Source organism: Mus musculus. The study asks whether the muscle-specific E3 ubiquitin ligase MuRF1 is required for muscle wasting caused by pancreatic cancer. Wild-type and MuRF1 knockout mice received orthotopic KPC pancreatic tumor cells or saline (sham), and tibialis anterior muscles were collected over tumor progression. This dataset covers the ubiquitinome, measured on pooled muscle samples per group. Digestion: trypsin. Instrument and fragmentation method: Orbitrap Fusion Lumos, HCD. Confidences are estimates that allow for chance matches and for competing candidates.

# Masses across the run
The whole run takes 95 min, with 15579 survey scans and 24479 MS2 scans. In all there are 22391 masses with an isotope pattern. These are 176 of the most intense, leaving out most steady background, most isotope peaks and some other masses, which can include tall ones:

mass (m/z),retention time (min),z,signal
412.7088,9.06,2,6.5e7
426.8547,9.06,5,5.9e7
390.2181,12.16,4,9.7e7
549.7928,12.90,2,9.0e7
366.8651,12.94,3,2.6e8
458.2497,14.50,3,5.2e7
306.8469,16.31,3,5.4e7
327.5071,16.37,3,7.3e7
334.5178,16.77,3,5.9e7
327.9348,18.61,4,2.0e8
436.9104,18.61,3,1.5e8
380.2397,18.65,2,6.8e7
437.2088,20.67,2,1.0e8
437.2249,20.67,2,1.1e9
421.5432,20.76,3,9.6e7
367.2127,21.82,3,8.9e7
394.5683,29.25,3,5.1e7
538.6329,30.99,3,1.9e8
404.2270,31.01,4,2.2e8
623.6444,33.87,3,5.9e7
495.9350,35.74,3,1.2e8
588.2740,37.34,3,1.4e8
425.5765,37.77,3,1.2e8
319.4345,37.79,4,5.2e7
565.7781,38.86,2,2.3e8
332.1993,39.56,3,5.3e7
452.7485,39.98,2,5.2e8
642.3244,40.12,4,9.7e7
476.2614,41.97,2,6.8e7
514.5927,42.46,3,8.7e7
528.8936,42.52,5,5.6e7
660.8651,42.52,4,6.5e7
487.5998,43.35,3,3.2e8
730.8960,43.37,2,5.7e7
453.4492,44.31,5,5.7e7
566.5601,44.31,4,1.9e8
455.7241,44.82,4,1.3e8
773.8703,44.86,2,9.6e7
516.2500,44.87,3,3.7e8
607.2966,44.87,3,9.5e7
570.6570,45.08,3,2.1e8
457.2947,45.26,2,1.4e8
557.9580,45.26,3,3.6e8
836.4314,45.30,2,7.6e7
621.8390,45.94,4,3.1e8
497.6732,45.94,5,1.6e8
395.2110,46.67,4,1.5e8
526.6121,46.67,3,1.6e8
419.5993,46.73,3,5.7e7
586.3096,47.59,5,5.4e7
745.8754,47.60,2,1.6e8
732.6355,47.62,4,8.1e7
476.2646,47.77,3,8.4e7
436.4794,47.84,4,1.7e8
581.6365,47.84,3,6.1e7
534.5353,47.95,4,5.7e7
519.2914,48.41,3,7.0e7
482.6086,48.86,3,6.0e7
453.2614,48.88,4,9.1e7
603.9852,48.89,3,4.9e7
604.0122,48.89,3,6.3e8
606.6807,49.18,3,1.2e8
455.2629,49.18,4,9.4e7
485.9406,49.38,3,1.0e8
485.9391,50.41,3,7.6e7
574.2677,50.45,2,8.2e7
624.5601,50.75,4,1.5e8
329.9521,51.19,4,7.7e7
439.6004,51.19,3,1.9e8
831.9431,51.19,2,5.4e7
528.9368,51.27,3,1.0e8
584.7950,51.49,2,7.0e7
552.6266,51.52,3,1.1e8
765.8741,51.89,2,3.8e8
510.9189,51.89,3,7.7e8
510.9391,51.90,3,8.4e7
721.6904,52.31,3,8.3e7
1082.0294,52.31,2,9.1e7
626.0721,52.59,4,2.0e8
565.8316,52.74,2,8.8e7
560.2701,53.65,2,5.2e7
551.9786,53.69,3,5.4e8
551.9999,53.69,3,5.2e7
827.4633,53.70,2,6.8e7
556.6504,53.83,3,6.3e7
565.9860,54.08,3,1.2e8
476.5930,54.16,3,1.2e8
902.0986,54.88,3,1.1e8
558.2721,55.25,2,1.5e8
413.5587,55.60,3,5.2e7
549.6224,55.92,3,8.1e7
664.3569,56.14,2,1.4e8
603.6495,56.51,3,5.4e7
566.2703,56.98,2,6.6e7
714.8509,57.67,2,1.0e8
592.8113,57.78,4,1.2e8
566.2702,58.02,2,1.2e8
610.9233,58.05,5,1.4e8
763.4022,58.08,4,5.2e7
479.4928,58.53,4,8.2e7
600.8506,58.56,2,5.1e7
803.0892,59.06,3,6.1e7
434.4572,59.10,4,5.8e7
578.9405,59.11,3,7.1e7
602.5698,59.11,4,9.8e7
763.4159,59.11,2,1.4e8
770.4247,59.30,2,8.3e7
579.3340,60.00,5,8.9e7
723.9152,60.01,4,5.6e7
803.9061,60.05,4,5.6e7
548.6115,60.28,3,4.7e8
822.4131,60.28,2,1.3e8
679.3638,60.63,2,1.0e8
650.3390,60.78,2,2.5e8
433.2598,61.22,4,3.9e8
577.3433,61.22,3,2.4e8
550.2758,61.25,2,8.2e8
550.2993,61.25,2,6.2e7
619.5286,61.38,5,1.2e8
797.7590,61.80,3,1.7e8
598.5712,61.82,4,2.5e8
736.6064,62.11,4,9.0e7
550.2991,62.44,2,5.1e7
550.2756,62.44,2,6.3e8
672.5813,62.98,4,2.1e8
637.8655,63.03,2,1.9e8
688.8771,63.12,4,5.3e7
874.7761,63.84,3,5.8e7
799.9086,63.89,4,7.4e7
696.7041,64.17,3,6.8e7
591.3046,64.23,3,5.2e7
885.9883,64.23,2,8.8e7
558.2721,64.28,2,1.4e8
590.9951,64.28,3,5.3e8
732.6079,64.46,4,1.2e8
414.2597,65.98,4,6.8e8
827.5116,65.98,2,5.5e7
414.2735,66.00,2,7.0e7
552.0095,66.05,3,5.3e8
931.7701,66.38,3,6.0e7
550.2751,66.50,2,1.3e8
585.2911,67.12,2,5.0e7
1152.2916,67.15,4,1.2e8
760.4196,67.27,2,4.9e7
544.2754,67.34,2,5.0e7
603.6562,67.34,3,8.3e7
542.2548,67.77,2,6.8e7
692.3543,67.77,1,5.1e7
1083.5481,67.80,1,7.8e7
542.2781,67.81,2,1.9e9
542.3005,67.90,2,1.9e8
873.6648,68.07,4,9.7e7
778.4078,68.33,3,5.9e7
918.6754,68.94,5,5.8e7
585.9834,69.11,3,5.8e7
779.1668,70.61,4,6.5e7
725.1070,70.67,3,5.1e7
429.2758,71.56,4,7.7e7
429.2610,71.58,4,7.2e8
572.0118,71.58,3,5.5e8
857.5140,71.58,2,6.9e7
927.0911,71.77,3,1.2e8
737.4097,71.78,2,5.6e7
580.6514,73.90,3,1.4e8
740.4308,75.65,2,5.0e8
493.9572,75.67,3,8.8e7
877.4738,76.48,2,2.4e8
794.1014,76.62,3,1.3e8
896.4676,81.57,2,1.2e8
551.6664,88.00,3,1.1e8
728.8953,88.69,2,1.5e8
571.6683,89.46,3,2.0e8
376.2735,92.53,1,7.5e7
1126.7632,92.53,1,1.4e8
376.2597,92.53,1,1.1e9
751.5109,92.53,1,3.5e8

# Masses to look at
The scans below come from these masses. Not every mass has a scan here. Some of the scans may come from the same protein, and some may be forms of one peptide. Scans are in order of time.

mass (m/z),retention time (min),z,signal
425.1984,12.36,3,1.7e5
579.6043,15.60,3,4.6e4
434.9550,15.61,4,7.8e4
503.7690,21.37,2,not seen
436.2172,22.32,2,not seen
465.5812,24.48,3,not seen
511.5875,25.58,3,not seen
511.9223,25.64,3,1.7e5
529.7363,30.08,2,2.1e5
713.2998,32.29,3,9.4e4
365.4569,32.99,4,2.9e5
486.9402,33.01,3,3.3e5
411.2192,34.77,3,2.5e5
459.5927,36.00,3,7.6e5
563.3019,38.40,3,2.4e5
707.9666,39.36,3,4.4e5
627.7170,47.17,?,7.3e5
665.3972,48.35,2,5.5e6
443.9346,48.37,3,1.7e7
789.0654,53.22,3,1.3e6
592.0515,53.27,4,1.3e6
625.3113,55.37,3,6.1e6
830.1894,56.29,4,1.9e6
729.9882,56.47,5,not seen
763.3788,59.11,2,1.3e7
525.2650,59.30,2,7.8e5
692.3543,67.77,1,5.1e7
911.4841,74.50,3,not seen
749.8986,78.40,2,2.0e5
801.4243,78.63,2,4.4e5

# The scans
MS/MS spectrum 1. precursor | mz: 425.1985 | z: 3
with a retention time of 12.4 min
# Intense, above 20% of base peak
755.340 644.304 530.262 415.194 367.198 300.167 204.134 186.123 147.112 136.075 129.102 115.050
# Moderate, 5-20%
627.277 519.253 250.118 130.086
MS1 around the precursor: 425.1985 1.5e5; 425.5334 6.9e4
Peak identities:
* 129.102 = y1-H2O
* 130.086 = y1-NH3
* 136.075 = imm Y
* 147.112 = y1
* 186.123 = y2-H2O
* 204.134 = y2
* 300.167 = b2
* 367.198 = y3
* 415.194 = b3
* 530.262 = y4
* 627.277 = y5-NH3
* 644.304 = y5
* 755.340 = y6-NH3
Top candidate: GK[GG]DSQNYYGK (prob. 99%)
Protein: Choline transporter-like protein 2 (Slc44a2, Q8BY89)

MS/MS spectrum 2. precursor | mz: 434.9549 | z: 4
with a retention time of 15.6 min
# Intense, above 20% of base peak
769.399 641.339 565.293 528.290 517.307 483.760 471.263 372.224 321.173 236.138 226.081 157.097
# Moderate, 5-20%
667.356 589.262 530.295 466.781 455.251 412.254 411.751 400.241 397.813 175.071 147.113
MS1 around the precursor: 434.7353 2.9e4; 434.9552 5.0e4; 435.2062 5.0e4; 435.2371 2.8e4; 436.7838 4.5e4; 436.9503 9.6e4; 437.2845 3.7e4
Peak identities:
* 147.113 = y1
* 175.071 = a2
* 372.224 = y3
* 455.251 = y7^2+
* 483.760 = y8^2+
* 530.295 = y5
* 565.293 = y9^2+
* 667.356 = y6
Top candidate: DSQNYYGK[GG]HGTPQK (prob. 99%)
Protein: Choline transporter-like protein 2 (Slc44a2, Q8BY89)

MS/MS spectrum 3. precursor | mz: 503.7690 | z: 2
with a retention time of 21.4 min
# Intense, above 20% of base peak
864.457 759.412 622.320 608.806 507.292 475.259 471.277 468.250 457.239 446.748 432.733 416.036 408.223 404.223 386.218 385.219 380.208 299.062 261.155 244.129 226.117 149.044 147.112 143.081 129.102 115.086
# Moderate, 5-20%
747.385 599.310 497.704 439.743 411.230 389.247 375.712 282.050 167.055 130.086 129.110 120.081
Peak identities:
* 115.086 = a2
* 120.081 = imm F
* 129.102 = y1-H2O
* 130.086 = y1-NH3
* 143.081 = b2
* 147.112 = y1
* 244.129 = y2-NH3
* 261.155 = y2
* 385.219 = b3
* 408.223 = y3
* 432.733 = y6^2+
* 457.239 = int(K[GG]DV)
* 468.250 = y7^2+
* 507.292 = y4
* 599.310 = b5
* 622.320 = y5
* 864.457 = y6
Top candidate: AAK[GG]DVFNK (prob. 99%)
Protein: Non-selective voltage-gated ion channel VDAC3 (Vdac3, Q60931)

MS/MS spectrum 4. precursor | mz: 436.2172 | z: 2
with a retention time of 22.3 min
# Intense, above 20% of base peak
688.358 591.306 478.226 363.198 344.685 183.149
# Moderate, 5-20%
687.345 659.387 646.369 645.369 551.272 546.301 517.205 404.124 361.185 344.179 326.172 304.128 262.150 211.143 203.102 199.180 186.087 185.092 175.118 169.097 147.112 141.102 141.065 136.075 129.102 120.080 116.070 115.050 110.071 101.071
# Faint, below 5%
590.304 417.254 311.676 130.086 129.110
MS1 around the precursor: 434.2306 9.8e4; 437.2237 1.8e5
Peak identities: nothing assigned
Top candidate: no reliable match

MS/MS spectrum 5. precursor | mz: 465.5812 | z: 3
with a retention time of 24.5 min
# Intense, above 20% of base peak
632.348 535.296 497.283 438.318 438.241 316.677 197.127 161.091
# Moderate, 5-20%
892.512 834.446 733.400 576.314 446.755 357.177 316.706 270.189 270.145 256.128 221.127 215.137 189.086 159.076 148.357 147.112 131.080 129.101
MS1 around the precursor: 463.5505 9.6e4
Peak identities:
* 129.101 = y1-H2O
* 147.112 = y1
* 161.091 = a2
* 189.086 = b2
* 270.145 = b3-H2O
* 316.677 = y6^2+
* 357.177 = b4-H2O
* 438.241 = y4
* 535.296 = y5
* 632.348 = y6
* 733.400 = y7
* 834.446 = y8
Top candidate: TSVSSVTTPPPHGK (prob. 99%)
Protein: Isoform 2 of Voltage-dependent L-type calcium channel subunit beta-1 (Cacnb1, Q8R3Z5-2) (or a close relative)

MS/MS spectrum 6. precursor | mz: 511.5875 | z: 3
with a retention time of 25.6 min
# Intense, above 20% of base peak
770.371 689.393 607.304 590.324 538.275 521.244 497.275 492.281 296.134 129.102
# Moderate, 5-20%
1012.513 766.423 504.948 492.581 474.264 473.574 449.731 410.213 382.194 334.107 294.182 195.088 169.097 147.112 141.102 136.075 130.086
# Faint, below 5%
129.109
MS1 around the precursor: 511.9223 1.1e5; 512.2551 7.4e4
Peak identities:
* 129.102 = y1-H2O
* 130.086 = y1-NH3
* 136.075 = imm Y
* 147.112 = y1
* 195.088 = b2
* 294.182 = y2
* 296.134 = b3
* 382.194 = b6^2+
* 474.264 = y4-H2O
* 492.281 = y4
* 521.244 = b5
* 607.304 = y5
* 770.371 = y6
* 1012.513 = y7
Top candidate: HGTPQK[GG]YDPTFK (prob. 99%)
Protein: Choline transporter-like protein 2 (Slc44a2, Q8BY89)

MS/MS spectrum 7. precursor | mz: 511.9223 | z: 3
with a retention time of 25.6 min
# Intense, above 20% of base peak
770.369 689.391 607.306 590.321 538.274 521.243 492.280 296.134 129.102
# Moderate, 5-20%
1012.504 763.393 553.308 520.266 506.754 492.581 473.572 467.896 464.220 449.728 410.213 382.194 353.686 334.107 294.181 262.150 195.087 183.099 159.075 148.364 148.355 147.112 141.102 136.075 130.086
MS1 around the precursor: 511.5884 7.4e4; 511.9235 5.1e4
Peak identities:
* 129.102 = y1-H2O
* 130.086 = y1-NH3
* 136.075 = imm Y
* 147.112 = y1
* 159.075 = int(GT)
* 195.087 = b2
* 294.181 = y2
* 296.134 = b3
* 382.194 = b6^2+
* 492.280 = y4
* 506.754 = y7^2+
* 521.243 = b5
* 607.306 = y5
* 770.369 = y6
* 1012.504 = y7
Top candidate: HGTPQK[GG]YDPTFK with an M+1 precursor (prob. 99%)
Protein: Choline transporter-like protein 2 (Slc44a2, Q8BY89)

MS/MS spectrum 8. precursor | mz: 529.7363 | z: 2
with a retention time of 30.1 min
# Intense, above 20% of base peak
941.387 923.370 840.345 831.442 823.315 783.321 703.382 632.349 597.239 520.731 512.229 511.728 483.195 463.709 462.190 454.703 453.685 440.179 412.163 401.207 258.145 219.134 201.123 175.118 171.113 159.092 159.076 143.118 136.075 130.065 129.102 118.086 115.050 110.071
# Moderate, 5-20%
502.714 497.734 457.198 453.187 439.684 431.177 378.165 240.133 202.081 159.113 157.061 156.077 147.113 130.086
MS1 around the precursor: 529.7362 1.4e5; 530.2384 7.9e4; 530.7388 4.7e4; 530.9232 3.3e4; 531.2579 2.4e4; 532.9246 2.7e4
Peak identities:
* 110.071 = imm H
* 115.050 = b2
* 118.086 = y1
* 159.076 = int(GT)
* 159.092 = imm W
* 201.123 = y2-H2O
* 202.081 = b3
* 219.134 = y2
* 258.145 = y3-H2O
* 412.163 = b9-NH3^2+
* 462.190 = b10-H2O^2+
* 463.709 = y9-H2O^2+
* 483.195 = b6
* 520.731 = parent-H2O^2+
* 597.239 = b7
* 783.321 = b8
* 823.315 = b9-NH3
* 840.345 = b9
* 923.370 = b10-H2O
* 941.387 = b10
Top candidate: GGSGSHNWGTV (prob. 99%)
Protein: SERPINE1 mRNA-binding protein 1 (Serbp1, Q9CY58)

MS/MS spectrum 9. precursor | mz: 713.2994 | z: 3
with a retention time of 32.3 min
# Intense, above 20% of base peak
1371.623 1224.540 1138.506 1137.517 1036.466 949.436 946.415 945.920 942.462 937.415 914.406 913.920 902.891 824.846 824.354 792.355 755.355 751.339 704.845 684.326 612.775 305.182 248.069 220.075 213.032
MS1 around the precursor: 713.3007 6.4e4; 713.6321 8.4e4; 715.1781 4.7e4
Peak identities:
* 220.075 = a2
* 248.069 = b2
* 305.182 = y3
* 612.775 = y12^2+
* 684.326 = y6
* 755.355 = y7
* 792.355 = y15-CH4SO^2+
* 824.354 = y15^2+
* 937.415 = y18-NH3^2+
* 945.920 = y18^2+
* 946.415 = y18^2+ iso1
* 949.436 = y9
* 1036.466 = y10
* 1137.517 = y11
* 1224.540 = y12
* 1371.623 = y13
Top candidate: SC[Carbamidomethyl]SGVM[Oxidation]EFSTSGHAYTDTGK (prob. 99%)
Protein: a variant or close relative of Non-selective voltage-gated ion channel VDAC3 (Vdac3, Q60931)

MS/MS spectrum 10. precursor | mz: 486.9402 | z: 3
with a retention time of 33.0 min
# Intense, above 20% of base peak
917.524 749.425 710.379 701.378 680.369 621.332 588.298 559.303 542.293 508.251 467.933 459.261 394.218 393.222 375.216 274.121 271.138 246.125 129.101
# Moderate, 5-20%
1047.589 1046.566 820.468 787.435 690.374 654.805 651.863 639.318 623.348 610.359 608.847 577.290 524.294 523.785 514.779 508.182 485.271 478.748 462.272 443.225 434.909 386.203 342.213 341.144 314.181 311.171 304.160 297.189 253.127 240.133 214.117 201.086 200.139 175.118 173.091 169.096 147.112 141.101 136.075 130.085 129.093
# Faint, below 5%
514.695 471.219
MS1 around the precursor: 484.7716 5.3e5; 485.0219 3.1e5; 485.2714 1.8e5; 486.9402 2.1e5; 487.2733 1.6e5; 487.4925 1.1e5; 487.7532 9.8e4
Peak identities:
* 141.101 = int(PA-CO)
* 169.096 = int(PA)
* 173.091 = int(AE-CO)
* 175.118 = y1
* 200.139 = int(AK)
* 201.086 = int(AE)
* 297.189 = int(PAK)
* 311.171 = y5^2+
* 314.181 = int(K[GG]A)
* 342.213 = b2
* 375.216 = y6^2+
* 393.222 = y3
* 443.225 = int(K[GG]AE)
* 459.261 = y8^2+
* 508.251 = y4
* 514.779 = y9-H2O^2+
* 523.785 = y9^2+
* 542.293 = b4
* 559.303 = y10^2+
* 621.332 = y5
* 680.369 = y11^2+
* 710.379 = b6
* 749.425 = y6
* 820.468 = y7
* 917.524 = y8
* 1046.566 = y9
Top candidate: VK[GG]AEPAKIDAFR (prob. 99%)
Protein: Phosphoglycerate kinase 1 (Pgk1, P09411)

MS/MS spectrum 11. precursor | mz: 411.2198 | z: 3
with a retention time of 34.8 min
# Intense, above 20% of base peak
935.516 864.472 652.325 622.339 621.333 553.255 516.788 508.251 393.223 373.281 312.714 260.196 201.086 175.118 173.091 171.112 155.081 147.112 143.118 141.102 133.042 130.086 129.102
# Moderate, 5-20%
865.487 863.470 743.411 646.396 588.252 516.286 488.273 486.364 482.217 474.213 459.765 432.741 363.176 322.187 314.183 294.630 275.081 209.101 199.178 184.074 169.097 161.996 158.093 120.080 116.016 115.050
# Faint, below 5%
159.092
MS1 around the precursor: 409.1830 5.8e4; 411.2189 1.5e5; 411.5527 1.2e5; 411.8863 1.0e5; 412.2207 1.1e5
Relative to scan 10, the neutral mass is about 227.16 Da lighter. Recurring here: scan 10's y1, y3, y4 and y5.
Peak identities:
* 120.080 = imm F
* 158.093 = y1-NH3
* 173.091 = a2
* 175.118 = y1
* 201.086 = b2
* 322.187 = y2
* 393.223 = y3
* 508.251 = y4
* 516.286 = y8^2+
* 621.333 = y5
* 863.470 = y6
Top candidate: AEPAK[GG]IDAFR (prob. 99%)
Protein: Phosphoglycerate kinase 1 (Pgk1, P09411)

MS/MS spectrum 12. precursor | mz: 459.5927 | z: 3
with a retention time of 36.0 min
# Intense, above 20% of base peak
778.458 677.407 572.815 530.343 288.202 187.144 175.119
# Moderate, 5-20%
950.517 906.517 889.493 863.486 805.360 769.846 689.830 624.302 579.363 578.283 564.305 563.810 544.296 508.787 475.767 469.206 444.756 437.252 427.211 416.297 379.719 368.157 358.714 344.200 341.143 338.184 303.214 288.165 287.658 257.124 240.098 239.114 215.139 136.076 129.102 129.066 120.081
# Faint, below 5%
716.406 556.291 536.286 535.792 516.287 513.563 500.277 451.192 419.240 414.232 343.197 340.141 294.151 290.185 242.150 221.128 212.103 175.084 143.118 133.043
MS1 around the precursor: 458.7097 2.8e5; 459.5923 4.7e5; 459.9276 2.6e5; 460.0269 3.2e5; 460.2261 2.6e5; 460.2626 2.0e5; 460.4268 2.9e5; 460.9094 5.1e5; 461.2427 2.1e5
Peak identities:
* 120.081 = imm F
* 175.119 = y1
* 187.144 = a2
* 215.139 = b2
* 242.150 = int(LQ)
* 257.124 = int(QQ)
* 288.202 = y2
* 343.197 = b3
* 444.756 = y6-H2O^2+
* 508.787 = y7-H2O^2+
* 530.343 = y3
* 536.286 = b8-H2O^2+
* 572.815 = y8-H2O^2+
* 677.407 = y4
* 778.458 = y5
* 889.493 = y6-NH3
* 906.517 = y6
Top candidate: TLQQQTFK[GG]IR (prob. 99%)
Protein: UV excision repair protein RAD23 homolog A (Rad23a, P54726)
Probably mixed in: HTVVHLAC[Carbamidomethyl]MC[Carbamidomethyl]HSFHYIKR (5+), giving b2 239.114, y2 303.214, b3 338.184, y3 416.297, b4 437.252, y4 579.363, y6 863.486, y7 950.517

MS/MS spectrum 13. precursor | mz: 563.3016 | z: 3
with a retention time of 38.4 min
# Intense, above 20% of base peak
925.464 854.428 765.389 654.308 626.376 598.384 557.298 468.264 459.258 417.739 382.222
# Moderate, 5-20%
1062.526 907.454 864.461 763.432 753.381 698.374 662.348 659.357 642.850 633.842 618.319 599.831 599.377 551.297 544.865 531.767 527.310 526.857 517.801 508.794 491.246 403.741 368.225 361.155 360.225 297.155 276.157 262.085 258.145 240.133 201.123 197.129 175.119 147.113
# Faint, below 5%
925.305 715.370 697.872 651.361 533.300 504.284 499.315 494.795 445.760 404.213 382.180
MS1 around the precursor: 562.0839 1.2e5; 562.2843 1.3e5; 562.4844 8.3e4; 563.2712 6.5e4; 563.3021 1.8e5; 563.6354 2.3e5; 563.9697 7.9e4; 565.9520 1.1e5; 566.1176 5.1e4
Peak identities:
* 147.113 = y1
* 201.123 = int(TV)
* 258.145 = y2-H2O
* 276.157 = y2
* 382.222 = b6^2+
* 404.213 = y3
* 417.739 = b7^2+
* 459.258 = b8-H2O^2+
* 468.264 = b8^2+
* 491.246 = y4
* 499.315 = a4
* 508.794 = b9-H2O^2+
* 517.801 = b9^2+
* 527.310 = b4
* 531.767 = y9^2+
* 557.298 = parent-H2O^3+
* 598.384 = a5
* 626.376 = b5
* 633.842 = b11-H2O^2+
* 642.850 = b11^2+
* 654.308 = y5
* 697.872 = b12-H2O^2+
* 698.374 = b12-NH3^2+
* 753.381 = y6
* 763.432 = b6
* 854.428 = y7
* 907.454 = y8-H2O
* 925.464 = y8
* 1062.526 = y9
Top candidate: RLAWVHATVYSQEK (prob. 99%)
Protein: E3 ubiquitin-protein ligase RNF123 (Rnf123, Q5XPI3)

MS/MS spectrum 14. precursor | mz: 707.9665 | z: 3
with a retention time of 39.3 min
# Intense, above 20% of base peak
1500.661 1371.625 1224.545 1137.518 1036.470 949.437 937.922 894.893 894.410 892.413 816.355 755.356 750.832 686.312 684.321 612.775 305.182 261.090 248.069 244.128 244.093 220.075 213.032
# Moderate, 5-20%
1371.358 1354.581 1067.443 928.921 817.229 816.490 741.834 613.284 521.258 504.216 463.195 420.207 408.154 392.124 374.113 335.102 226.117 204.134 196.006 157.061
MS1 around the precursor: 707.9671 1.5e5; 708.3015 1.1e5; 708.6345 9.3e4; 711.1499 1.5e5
Compared with scan 9, the neutral mass is about 16.00 Da lighter. The peaks in common include scan 9's y6, y7, y9, y10, y11, y12, y12^2+ and y13. Shifted by that mass, divided by the ion's charge: scan 9's y15^2+ to 816.355, y18^2+ to 937.922.
Peak identities:
* 204.134 = y2
* 220.075 = a2
* 226.117 = int(SGV-H2O)
* 244.128 = int(SGV)
* 248.069 = b2
* 261.090 = int(ME)
* 305.182 = y3
* 335.102 = b3
* 374.113 = b4-H2O
* 392.124 = b4
* 420.207 = y4
* 521.258 = y5
* 612.775 = y12^2+
* 684.321 = y6
* 686.312 = y13^2+
* 741.834 = y14-H2O^2+
* 750.832 = y14^2+
* 755.356 = y7
* 816.355 = y15^2+
* 892.413 = y8
* 894.410 = y17^2+
* 928.921 = y18-H2O^2+
* 937.922 = y18^2+
* 949.437 = y9
* 1036.470 = y10
* 1137.518 = y11
* 1224.545 = y12
* 1354.581 = y13-NH3
* 1371.625 = y13
* 1500.661 = y14
Top candidate: SC[Carbamidomethyl]SGVMEFSTSGHAYTDTGK (prob. 99%)
Protein: a variant or close relative of Non-selective voltage-gated ion channel VDAC3 (Vdac3, Q60931)

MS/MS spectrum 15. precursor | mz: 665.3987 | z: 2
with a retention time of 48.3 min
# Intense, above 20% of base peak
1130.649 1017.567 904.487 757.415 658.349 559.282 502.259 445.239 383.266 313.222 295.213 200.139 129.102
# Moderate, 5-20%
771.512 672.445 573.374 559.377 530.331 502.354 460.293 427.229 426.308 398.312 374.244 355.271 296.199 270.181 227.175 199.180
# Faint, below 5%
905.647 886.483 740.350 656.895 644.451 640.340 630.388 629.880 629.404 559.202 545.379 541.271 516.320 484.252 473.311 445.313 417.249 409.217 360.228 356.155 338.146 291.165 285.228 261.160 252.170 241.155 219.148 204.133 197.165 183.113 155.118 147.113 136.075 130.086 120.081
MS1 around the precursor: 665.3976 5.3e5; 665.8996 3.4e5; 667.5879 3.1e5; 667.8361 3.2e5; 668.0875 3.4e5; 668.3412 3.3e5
Peak identities:
* 120.081 = imm F
* 129.102 = y1-H2O
* 130.086 = y1-NH3
* 147.113 = y1
* 183.113 = b2-NH3
* 199.180 = int(II-CO)
* 200.139 = b2
* 204.133 = y2
* 227.175 = int(II)
* 261.160 = int(IF)
* 285.228 = a3
* 291.165 = y3
* 295.213 = b3-H2O
* 296.199 = b3-NH3
* 313.222 = b3
* 355.271 = int(KII)
* 360.228 = int(IFV)
* 374.244 = int(IIF)
* 398.312 = a4
* 426.308 = b4
* 427.229 = y5-H2O
* 445.239 = y5
* 473.311 = int(IIFV)
* 484.252 = y6-H2O
* 502.259 = y6
* 541.271 = y7-H2O
* 545.379 = a5
* 559.282 = y7
* 573.374 = b5
* 629.880 = y13^2+
* 640.340 = y8-H2O
* 644.451 = a6
* 658.349 = y8
* 672.445 = b6
* 757.415 = y9
* 771.512 = b7
* 886.483 = y10-H2O
* 904.487 = y10
* 1017.567 = y11
* 1130.649 = y12
Top candidate: AKIIFVVGGPGSGK (prob. 99%)
Protein: Adenylate kinase isoenzyme 1 (Ak1, Q9R0Y5)

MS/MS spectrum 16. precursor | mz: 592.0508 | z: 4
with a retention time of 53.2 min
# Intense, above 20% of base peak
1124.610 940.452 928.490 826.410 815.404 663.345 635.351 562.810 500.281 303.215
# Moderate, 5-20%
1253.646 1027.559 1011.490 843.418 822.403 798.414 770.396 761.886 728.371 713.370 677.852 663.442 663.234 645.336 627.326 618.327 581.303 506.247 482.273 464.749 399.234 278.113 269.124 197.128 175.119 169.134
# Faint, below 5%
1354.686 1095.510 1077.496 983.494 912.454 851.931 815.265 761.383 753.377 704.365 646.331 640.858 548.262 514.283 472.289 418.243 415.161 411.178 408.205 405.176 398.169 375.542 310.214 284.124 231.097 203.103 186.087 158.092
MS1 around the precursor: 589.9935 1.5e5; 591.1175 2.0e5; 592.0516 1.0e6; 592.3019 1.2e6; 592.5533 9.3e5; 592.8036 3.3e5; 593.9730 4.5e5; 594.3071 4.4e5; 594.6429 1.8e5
Peak identities:
* 158.092 = y1-NH3
* 169.134 = int(PV-CO)
* 175.119 = y1
* 186.087 = int(NA)
* 197.128 = int(PV)
* 203.103 = int(ET-CO)
* 231.097 = int(ET)
* 278.113 = int(YN)
* 303.215 = y2
* 310.214 = int(PVI)
* 375.542 = y9^3+
* 398.169 = int(SFY)
* 399.234 = b3
* 408.205 = y6^2+
* 418.243 = y3
* 464.749 = y7^2+
* 472.289 = a4
* 482.273 = b4-H2O
* 500.281 = b4
* 506.247 = b8^2+
* 514.283 = y8^2+
* 548.262 = b9-NH3^2+
* 562.810 = y9^2+
* 581.303 = y4
* 618.327 = y10-H2O^2+
* 627.326 = y10^2+
* 635.351 = a5
* 645.336 = b5-H2O
* 663.345 = b5
* 677.852 = y11^2+
* 704.365 = y12-H2O^2+
* 713.370 = y12^2+
* 728.371 = y5
* 761.383 = y13-H2O^2+
* 761.886 = y13-NH3^2+
* 770.396 = y13^2+
* 798.414 = a6
* 815.404 = y6
* 826.410 = b6
* 843.418 = y14-NH3^2+
* 851.931 = y14^2+
* 912.454 = a7
* 928.490 = y7
* 940.452 = b7
* 983.494 = a8
* 1011.490 = b8
* 1027.559 = y8
* 1095.510 = b9-NH3
* 1124.610 = y9
* 1253.646 = y10
* 1354.686 = y11
Top candidate: RLETYYNATEPVISFYDKR (prob. 99%)
Protein: Adenylate kinase isoenzyme 1 (Ak1, Q9R0Y5)

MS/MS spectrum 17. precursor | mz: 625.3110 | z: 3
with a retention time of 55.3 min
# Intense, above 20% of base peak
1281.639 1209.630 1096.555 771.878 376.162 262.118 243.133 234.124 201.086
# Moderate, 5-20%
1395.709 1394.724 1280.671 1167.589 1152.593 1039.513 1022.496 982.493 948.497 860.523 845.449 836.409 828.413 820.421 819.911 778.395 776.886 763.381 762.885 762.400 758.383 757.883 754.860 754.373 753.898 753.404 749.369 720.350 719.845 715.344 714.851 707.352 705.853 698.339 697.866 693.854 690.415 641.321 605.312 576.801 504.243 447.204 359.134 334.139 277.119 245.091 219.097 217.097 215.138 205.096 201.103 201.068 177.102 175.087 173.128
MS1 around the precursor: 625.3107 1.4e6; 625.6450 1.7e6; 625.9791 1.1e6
Peak identities:
* 177.102 = int(GF-CO)
* 201.086 = y2-H2O
* 205.096 = int(GF)
* 215.138 = int(EL-CO)
* 219.097 = y2
* 234.124 = a2
* 243.133 = int(EL)
* 245.091 = b2-NH3
* 262.118 = b2
* 277.119 = int(FE)
* 334.139 = int(GFE)
* 359.134 = b3-NH3
* 376.162 = b3
* 447.204 = b4
* 605.312 = b11^2+
* 698.339 = b13-H2O^2+
* 705.853 = y13-NH3^2+
* 707.352 = b13^2+
* 762.885 = b14-H2O^2+
* 763.381 = b14-H2O^2+ iso1
* 771.878 = b14^2+
* 778.395 = y7
* 819.911 = b15-NH3^2+
* 828.413 = b15^2+
* 1022.496 = b9-NH3
* 1039.513 = b9
* 1209.630 = b11
* 1395.709 = b13-H2O
Top candidate: NFNAGGHK[GG]VGLGFELEA (prob. 99%)
Protein: Non-selective voltage-gated ion channel VDAC3 (Vdac3, Q60931)

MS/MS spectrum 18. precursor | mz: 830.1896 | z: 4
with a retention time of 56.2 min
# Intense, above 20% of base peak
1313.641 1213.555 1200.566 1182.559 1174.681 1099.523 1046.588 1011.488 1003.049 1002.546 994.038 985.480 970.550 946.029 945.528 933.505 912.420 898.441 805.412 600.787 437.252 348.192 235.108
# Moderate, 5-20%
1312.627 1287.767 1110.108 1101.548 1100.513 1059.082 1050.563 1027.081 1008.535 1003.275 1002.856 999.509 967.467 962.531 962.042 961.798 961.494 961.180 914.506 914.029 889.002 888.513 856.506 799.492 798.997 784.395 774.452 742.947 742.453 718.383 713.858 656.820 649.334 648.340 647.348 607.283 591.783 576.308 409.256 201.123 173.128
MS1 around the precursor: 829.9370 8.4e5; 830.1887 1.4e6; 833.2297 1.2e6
Peak identities: nothing assigned
Top candidate: no peptide assigned
A peptide near this m/z would explain some peaks: SIVHPSYNSNTLNNDIM[Oxidation]LIKLKSAASLNSR (4+), giving b2 201.123, b4 437.252, y5 576.308, y6 647.348, y7 718.383, b7 784.395, y8 805.412, b8 898.441, y9 933.505, b9 985.480, y10 1046.588, b10 1099.523, b11 1200.566, y12 1287.767, b12 1313.641

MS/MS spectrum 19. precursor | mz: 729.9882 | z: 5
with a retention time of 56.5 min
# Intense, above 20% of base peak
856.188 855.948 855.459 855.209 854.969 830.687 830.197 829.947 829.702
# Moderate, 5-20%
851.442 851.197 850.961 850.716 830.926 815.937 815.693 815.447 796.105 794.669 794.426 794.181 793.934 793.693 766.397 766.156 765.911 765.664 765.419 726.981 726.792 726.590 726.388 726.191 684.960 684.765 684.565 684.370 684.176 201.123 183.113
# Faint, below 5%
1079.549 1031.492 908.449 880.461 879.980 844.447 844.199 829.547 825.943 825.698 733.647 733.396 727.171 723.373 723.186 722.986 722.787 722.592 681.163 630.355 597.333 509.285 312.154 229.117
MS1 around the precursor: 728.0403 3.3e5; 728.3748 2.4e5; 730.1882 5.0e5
Peak identities: nothing assigned
Top candidate: not identified

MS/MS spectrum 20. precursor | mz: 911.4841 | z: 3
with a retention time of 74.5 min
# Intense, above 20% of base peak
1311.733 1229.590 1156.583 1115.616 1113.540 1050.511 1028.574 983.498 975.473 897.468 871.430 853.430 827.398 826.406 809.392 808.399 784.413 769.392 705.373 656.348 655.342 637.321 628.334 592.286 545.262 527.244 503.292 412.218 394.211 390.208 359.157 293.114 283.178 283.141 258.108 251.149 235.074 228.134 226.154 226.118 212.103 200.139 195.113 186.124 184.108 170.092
Peak identities: nothing assigned
Top candidate: none found

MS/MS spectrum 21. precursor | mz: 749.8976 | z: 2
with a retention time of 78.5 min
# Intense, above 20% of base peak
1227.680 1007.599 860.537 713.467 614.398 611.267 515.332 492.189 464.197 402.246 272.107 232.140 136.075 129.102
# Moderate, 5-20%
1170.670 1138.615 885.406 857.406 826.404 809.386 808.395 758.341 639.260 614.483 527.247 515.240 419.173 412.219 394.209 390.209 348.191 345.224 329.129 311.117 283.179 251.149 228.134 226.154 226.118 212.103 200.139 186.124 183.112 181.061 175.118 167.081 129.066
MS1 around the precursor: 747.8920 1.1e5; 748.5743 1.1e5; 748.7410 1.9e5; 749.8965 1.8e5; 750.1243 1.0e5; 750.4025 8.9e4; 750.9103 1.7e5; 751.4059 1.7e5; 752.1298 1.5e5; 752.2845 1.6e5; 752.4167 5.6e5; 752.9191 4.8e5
Peak identities:
* 136.075 = imm Y
* 175.118 = y1
* 186.124 = int(KG)
* 228.134 = int(GIG)
* 232.140 = y2
* 272.107 = b2
* 311.117 = b3-H2O
* 329.129 = b3
* 345.224 = y3
* 402.246 = y4
* 464.197 = a4
* 492.189 = b4
* 515.332 = y5
* 611.267 = a5
* 614.398 = y6
* 639.260 = b5
* 713.467 = y7
* 857.406 = a7
* 860.537 = y8
* 885.406 = b7
* 1007.599 = y9
* 1170.670 = y10
* 1227.680 = y11
Top candidate: C[Pyro-carbamidomethyl]KGYFFVVLGIGR (prob. 75%)
Protein: Collagen alpha-3(VI) chain (Col6a3, E9PWQ3), if the peptide is right

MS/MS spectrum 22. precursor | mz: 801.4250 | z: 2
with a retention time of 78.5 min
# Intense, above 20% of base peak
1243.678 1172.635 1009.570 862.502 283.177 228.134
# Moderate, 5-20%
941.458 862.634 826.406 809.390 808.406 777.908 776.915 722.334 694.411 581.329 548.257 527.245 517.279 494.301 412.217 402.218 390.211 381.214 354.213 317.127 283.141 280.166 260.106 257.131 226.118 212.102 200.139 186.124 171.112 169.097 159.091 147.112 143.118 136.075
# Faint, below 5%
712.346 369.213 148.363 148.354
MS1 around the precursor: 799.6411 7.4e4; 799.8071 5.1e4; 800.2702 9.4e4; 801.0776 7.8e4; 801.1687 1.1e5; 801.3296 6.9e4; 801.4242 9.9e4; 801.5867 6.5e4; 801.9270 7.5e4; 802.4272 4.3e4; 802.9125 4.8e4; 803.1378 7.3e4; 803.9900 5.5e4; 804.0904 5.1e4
Peak identities:
* 136.075 = imm Y
* 143.118 = a2
* 147.112 = y1
* 169.097 = int(PA)
* 171.112 = b2
* 200.139 = a3
* 228.134 = b3
* 260.106 = int(GMA)
* 369.213 = int(PAIS)
* 381.214 = y3
* 494.301 = y4
* 581.329 = y5
* 694.411 = y6
* 722.334 = b7-H2O
* 862.502 = y8
* 1009.570 = y9
* 1172.635 = y10
* 1243.678 = y11
Top candidate: GLGMAYFPAISLSFK (prob. 99%)
Protein: E3 ubiquitin-protein ligase RNF123 (Rnf123, Q5XPI3)

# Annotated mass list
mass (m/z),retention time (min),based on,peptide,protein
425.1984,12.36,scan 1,GK[GG]DSQNYYGK,Slc44a2
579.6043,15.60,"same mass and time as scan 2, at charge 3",DSQNYYGK[GG]HGTPQK,Slc44a2
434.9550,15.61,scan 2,DSQNYYGK[GG]HGTPQK,Slc44a2
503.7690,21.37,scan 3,AAK[GG]DVFNK,Vdac3
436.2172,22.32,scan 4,not assigned,-
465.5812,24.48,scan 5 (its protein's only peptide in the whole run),TSVSSVTTPPPHGK,Cacnb1 (or a close relative) (rests on one peptide)
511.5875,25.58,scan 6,HGTPQK[GG]YDPTFK,Slc44a2
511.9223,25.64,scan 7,HGTPQK[GG]YDPTFK with an M+1 precursor,Slc44a2
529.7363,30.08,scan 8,GGSGSHNWGTV,Serbp1
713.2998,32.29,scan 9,SC[Carbamidomethyl]SGVM[Oxidation]EFSTSGHAYTDTGK,a variant or close relative of Vdac3
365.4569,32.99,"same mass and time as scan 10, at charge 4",VK[GG]AEPAKIDAFR,Pgk1
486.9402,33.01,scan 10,VK[GG]AEPAKIDAFR,Pgk1
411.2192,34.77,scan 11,AEPAK[GG]IDAFR,Pgk1
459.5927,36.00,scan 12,TLQQQTFK[GG]IR,Rad23a
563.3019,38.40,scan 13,RLAWVHATVYSQEK,Rnf123
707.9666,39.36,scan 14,SC[Carbamidomethyl]SGVMEFSTSGHAYTDTGK,a variant or close relative of Vdac3
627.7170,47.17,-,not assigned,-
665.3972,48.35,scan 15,AKIIFVVGGPGSGK,Ak1
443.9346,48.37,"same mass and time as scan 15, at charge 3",AKIIFVVGGPGSGK,Ak1
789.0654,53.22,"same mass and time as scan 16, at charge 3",RLETYYNATEPVISFYDKR,Ak1
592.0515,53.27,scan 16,RLETYYNATEPVISFYDKR,Ak1
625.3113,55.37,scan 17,NFNAGGHK[GG]VGLGFELEA,Vdac3
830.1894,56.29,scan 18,not assigned,-
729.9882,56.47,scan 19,not assigned,-
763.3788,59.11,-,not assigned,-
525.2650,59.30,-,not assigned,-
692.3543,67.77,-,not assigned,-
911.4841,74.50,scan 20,not assigned,-
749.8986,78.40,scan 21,C[Pyro-carbamidomethyl]KGYFFVVLGIGR (uncertain),"Col6a3, if the peptide is right"
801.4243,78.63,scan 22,GLGMAYFPAISLSFK,Rnf123

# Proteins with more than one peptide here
- Scans 1, 2, 6 and 7: 3 peptides of Choline transporter-like protein 2 (Slc44a2, Q8BY89). These scans cover residues 2-23 of its 706 residues.
- Scans 3, 9, 14 and 17: 3 peptides of Non-selective voltage-gated ion channel VDAC3 (Vdac3, Q60931) or of its close relatives.
- Scans 10 and 11: 2 peptides of Phosphoglycerate kinase 1 (Pgk1, P09411). These scans cover residues 140-151 of its 417 residues.
- Scans 13 and 22: 2 peptides of E3 ubiquitin-protein ligase RNF123 (Rnf123, Q5XPI3). These scans cover residues 228-242 and 821-834 of its 1314 residues.
- Scans 15 and 16: 2 peptides of Adenylate kinase isoenzyme 1 (Ak1, Q9R0Y5). These scans cover residues 8-21 and 149-167 of its 194 residues.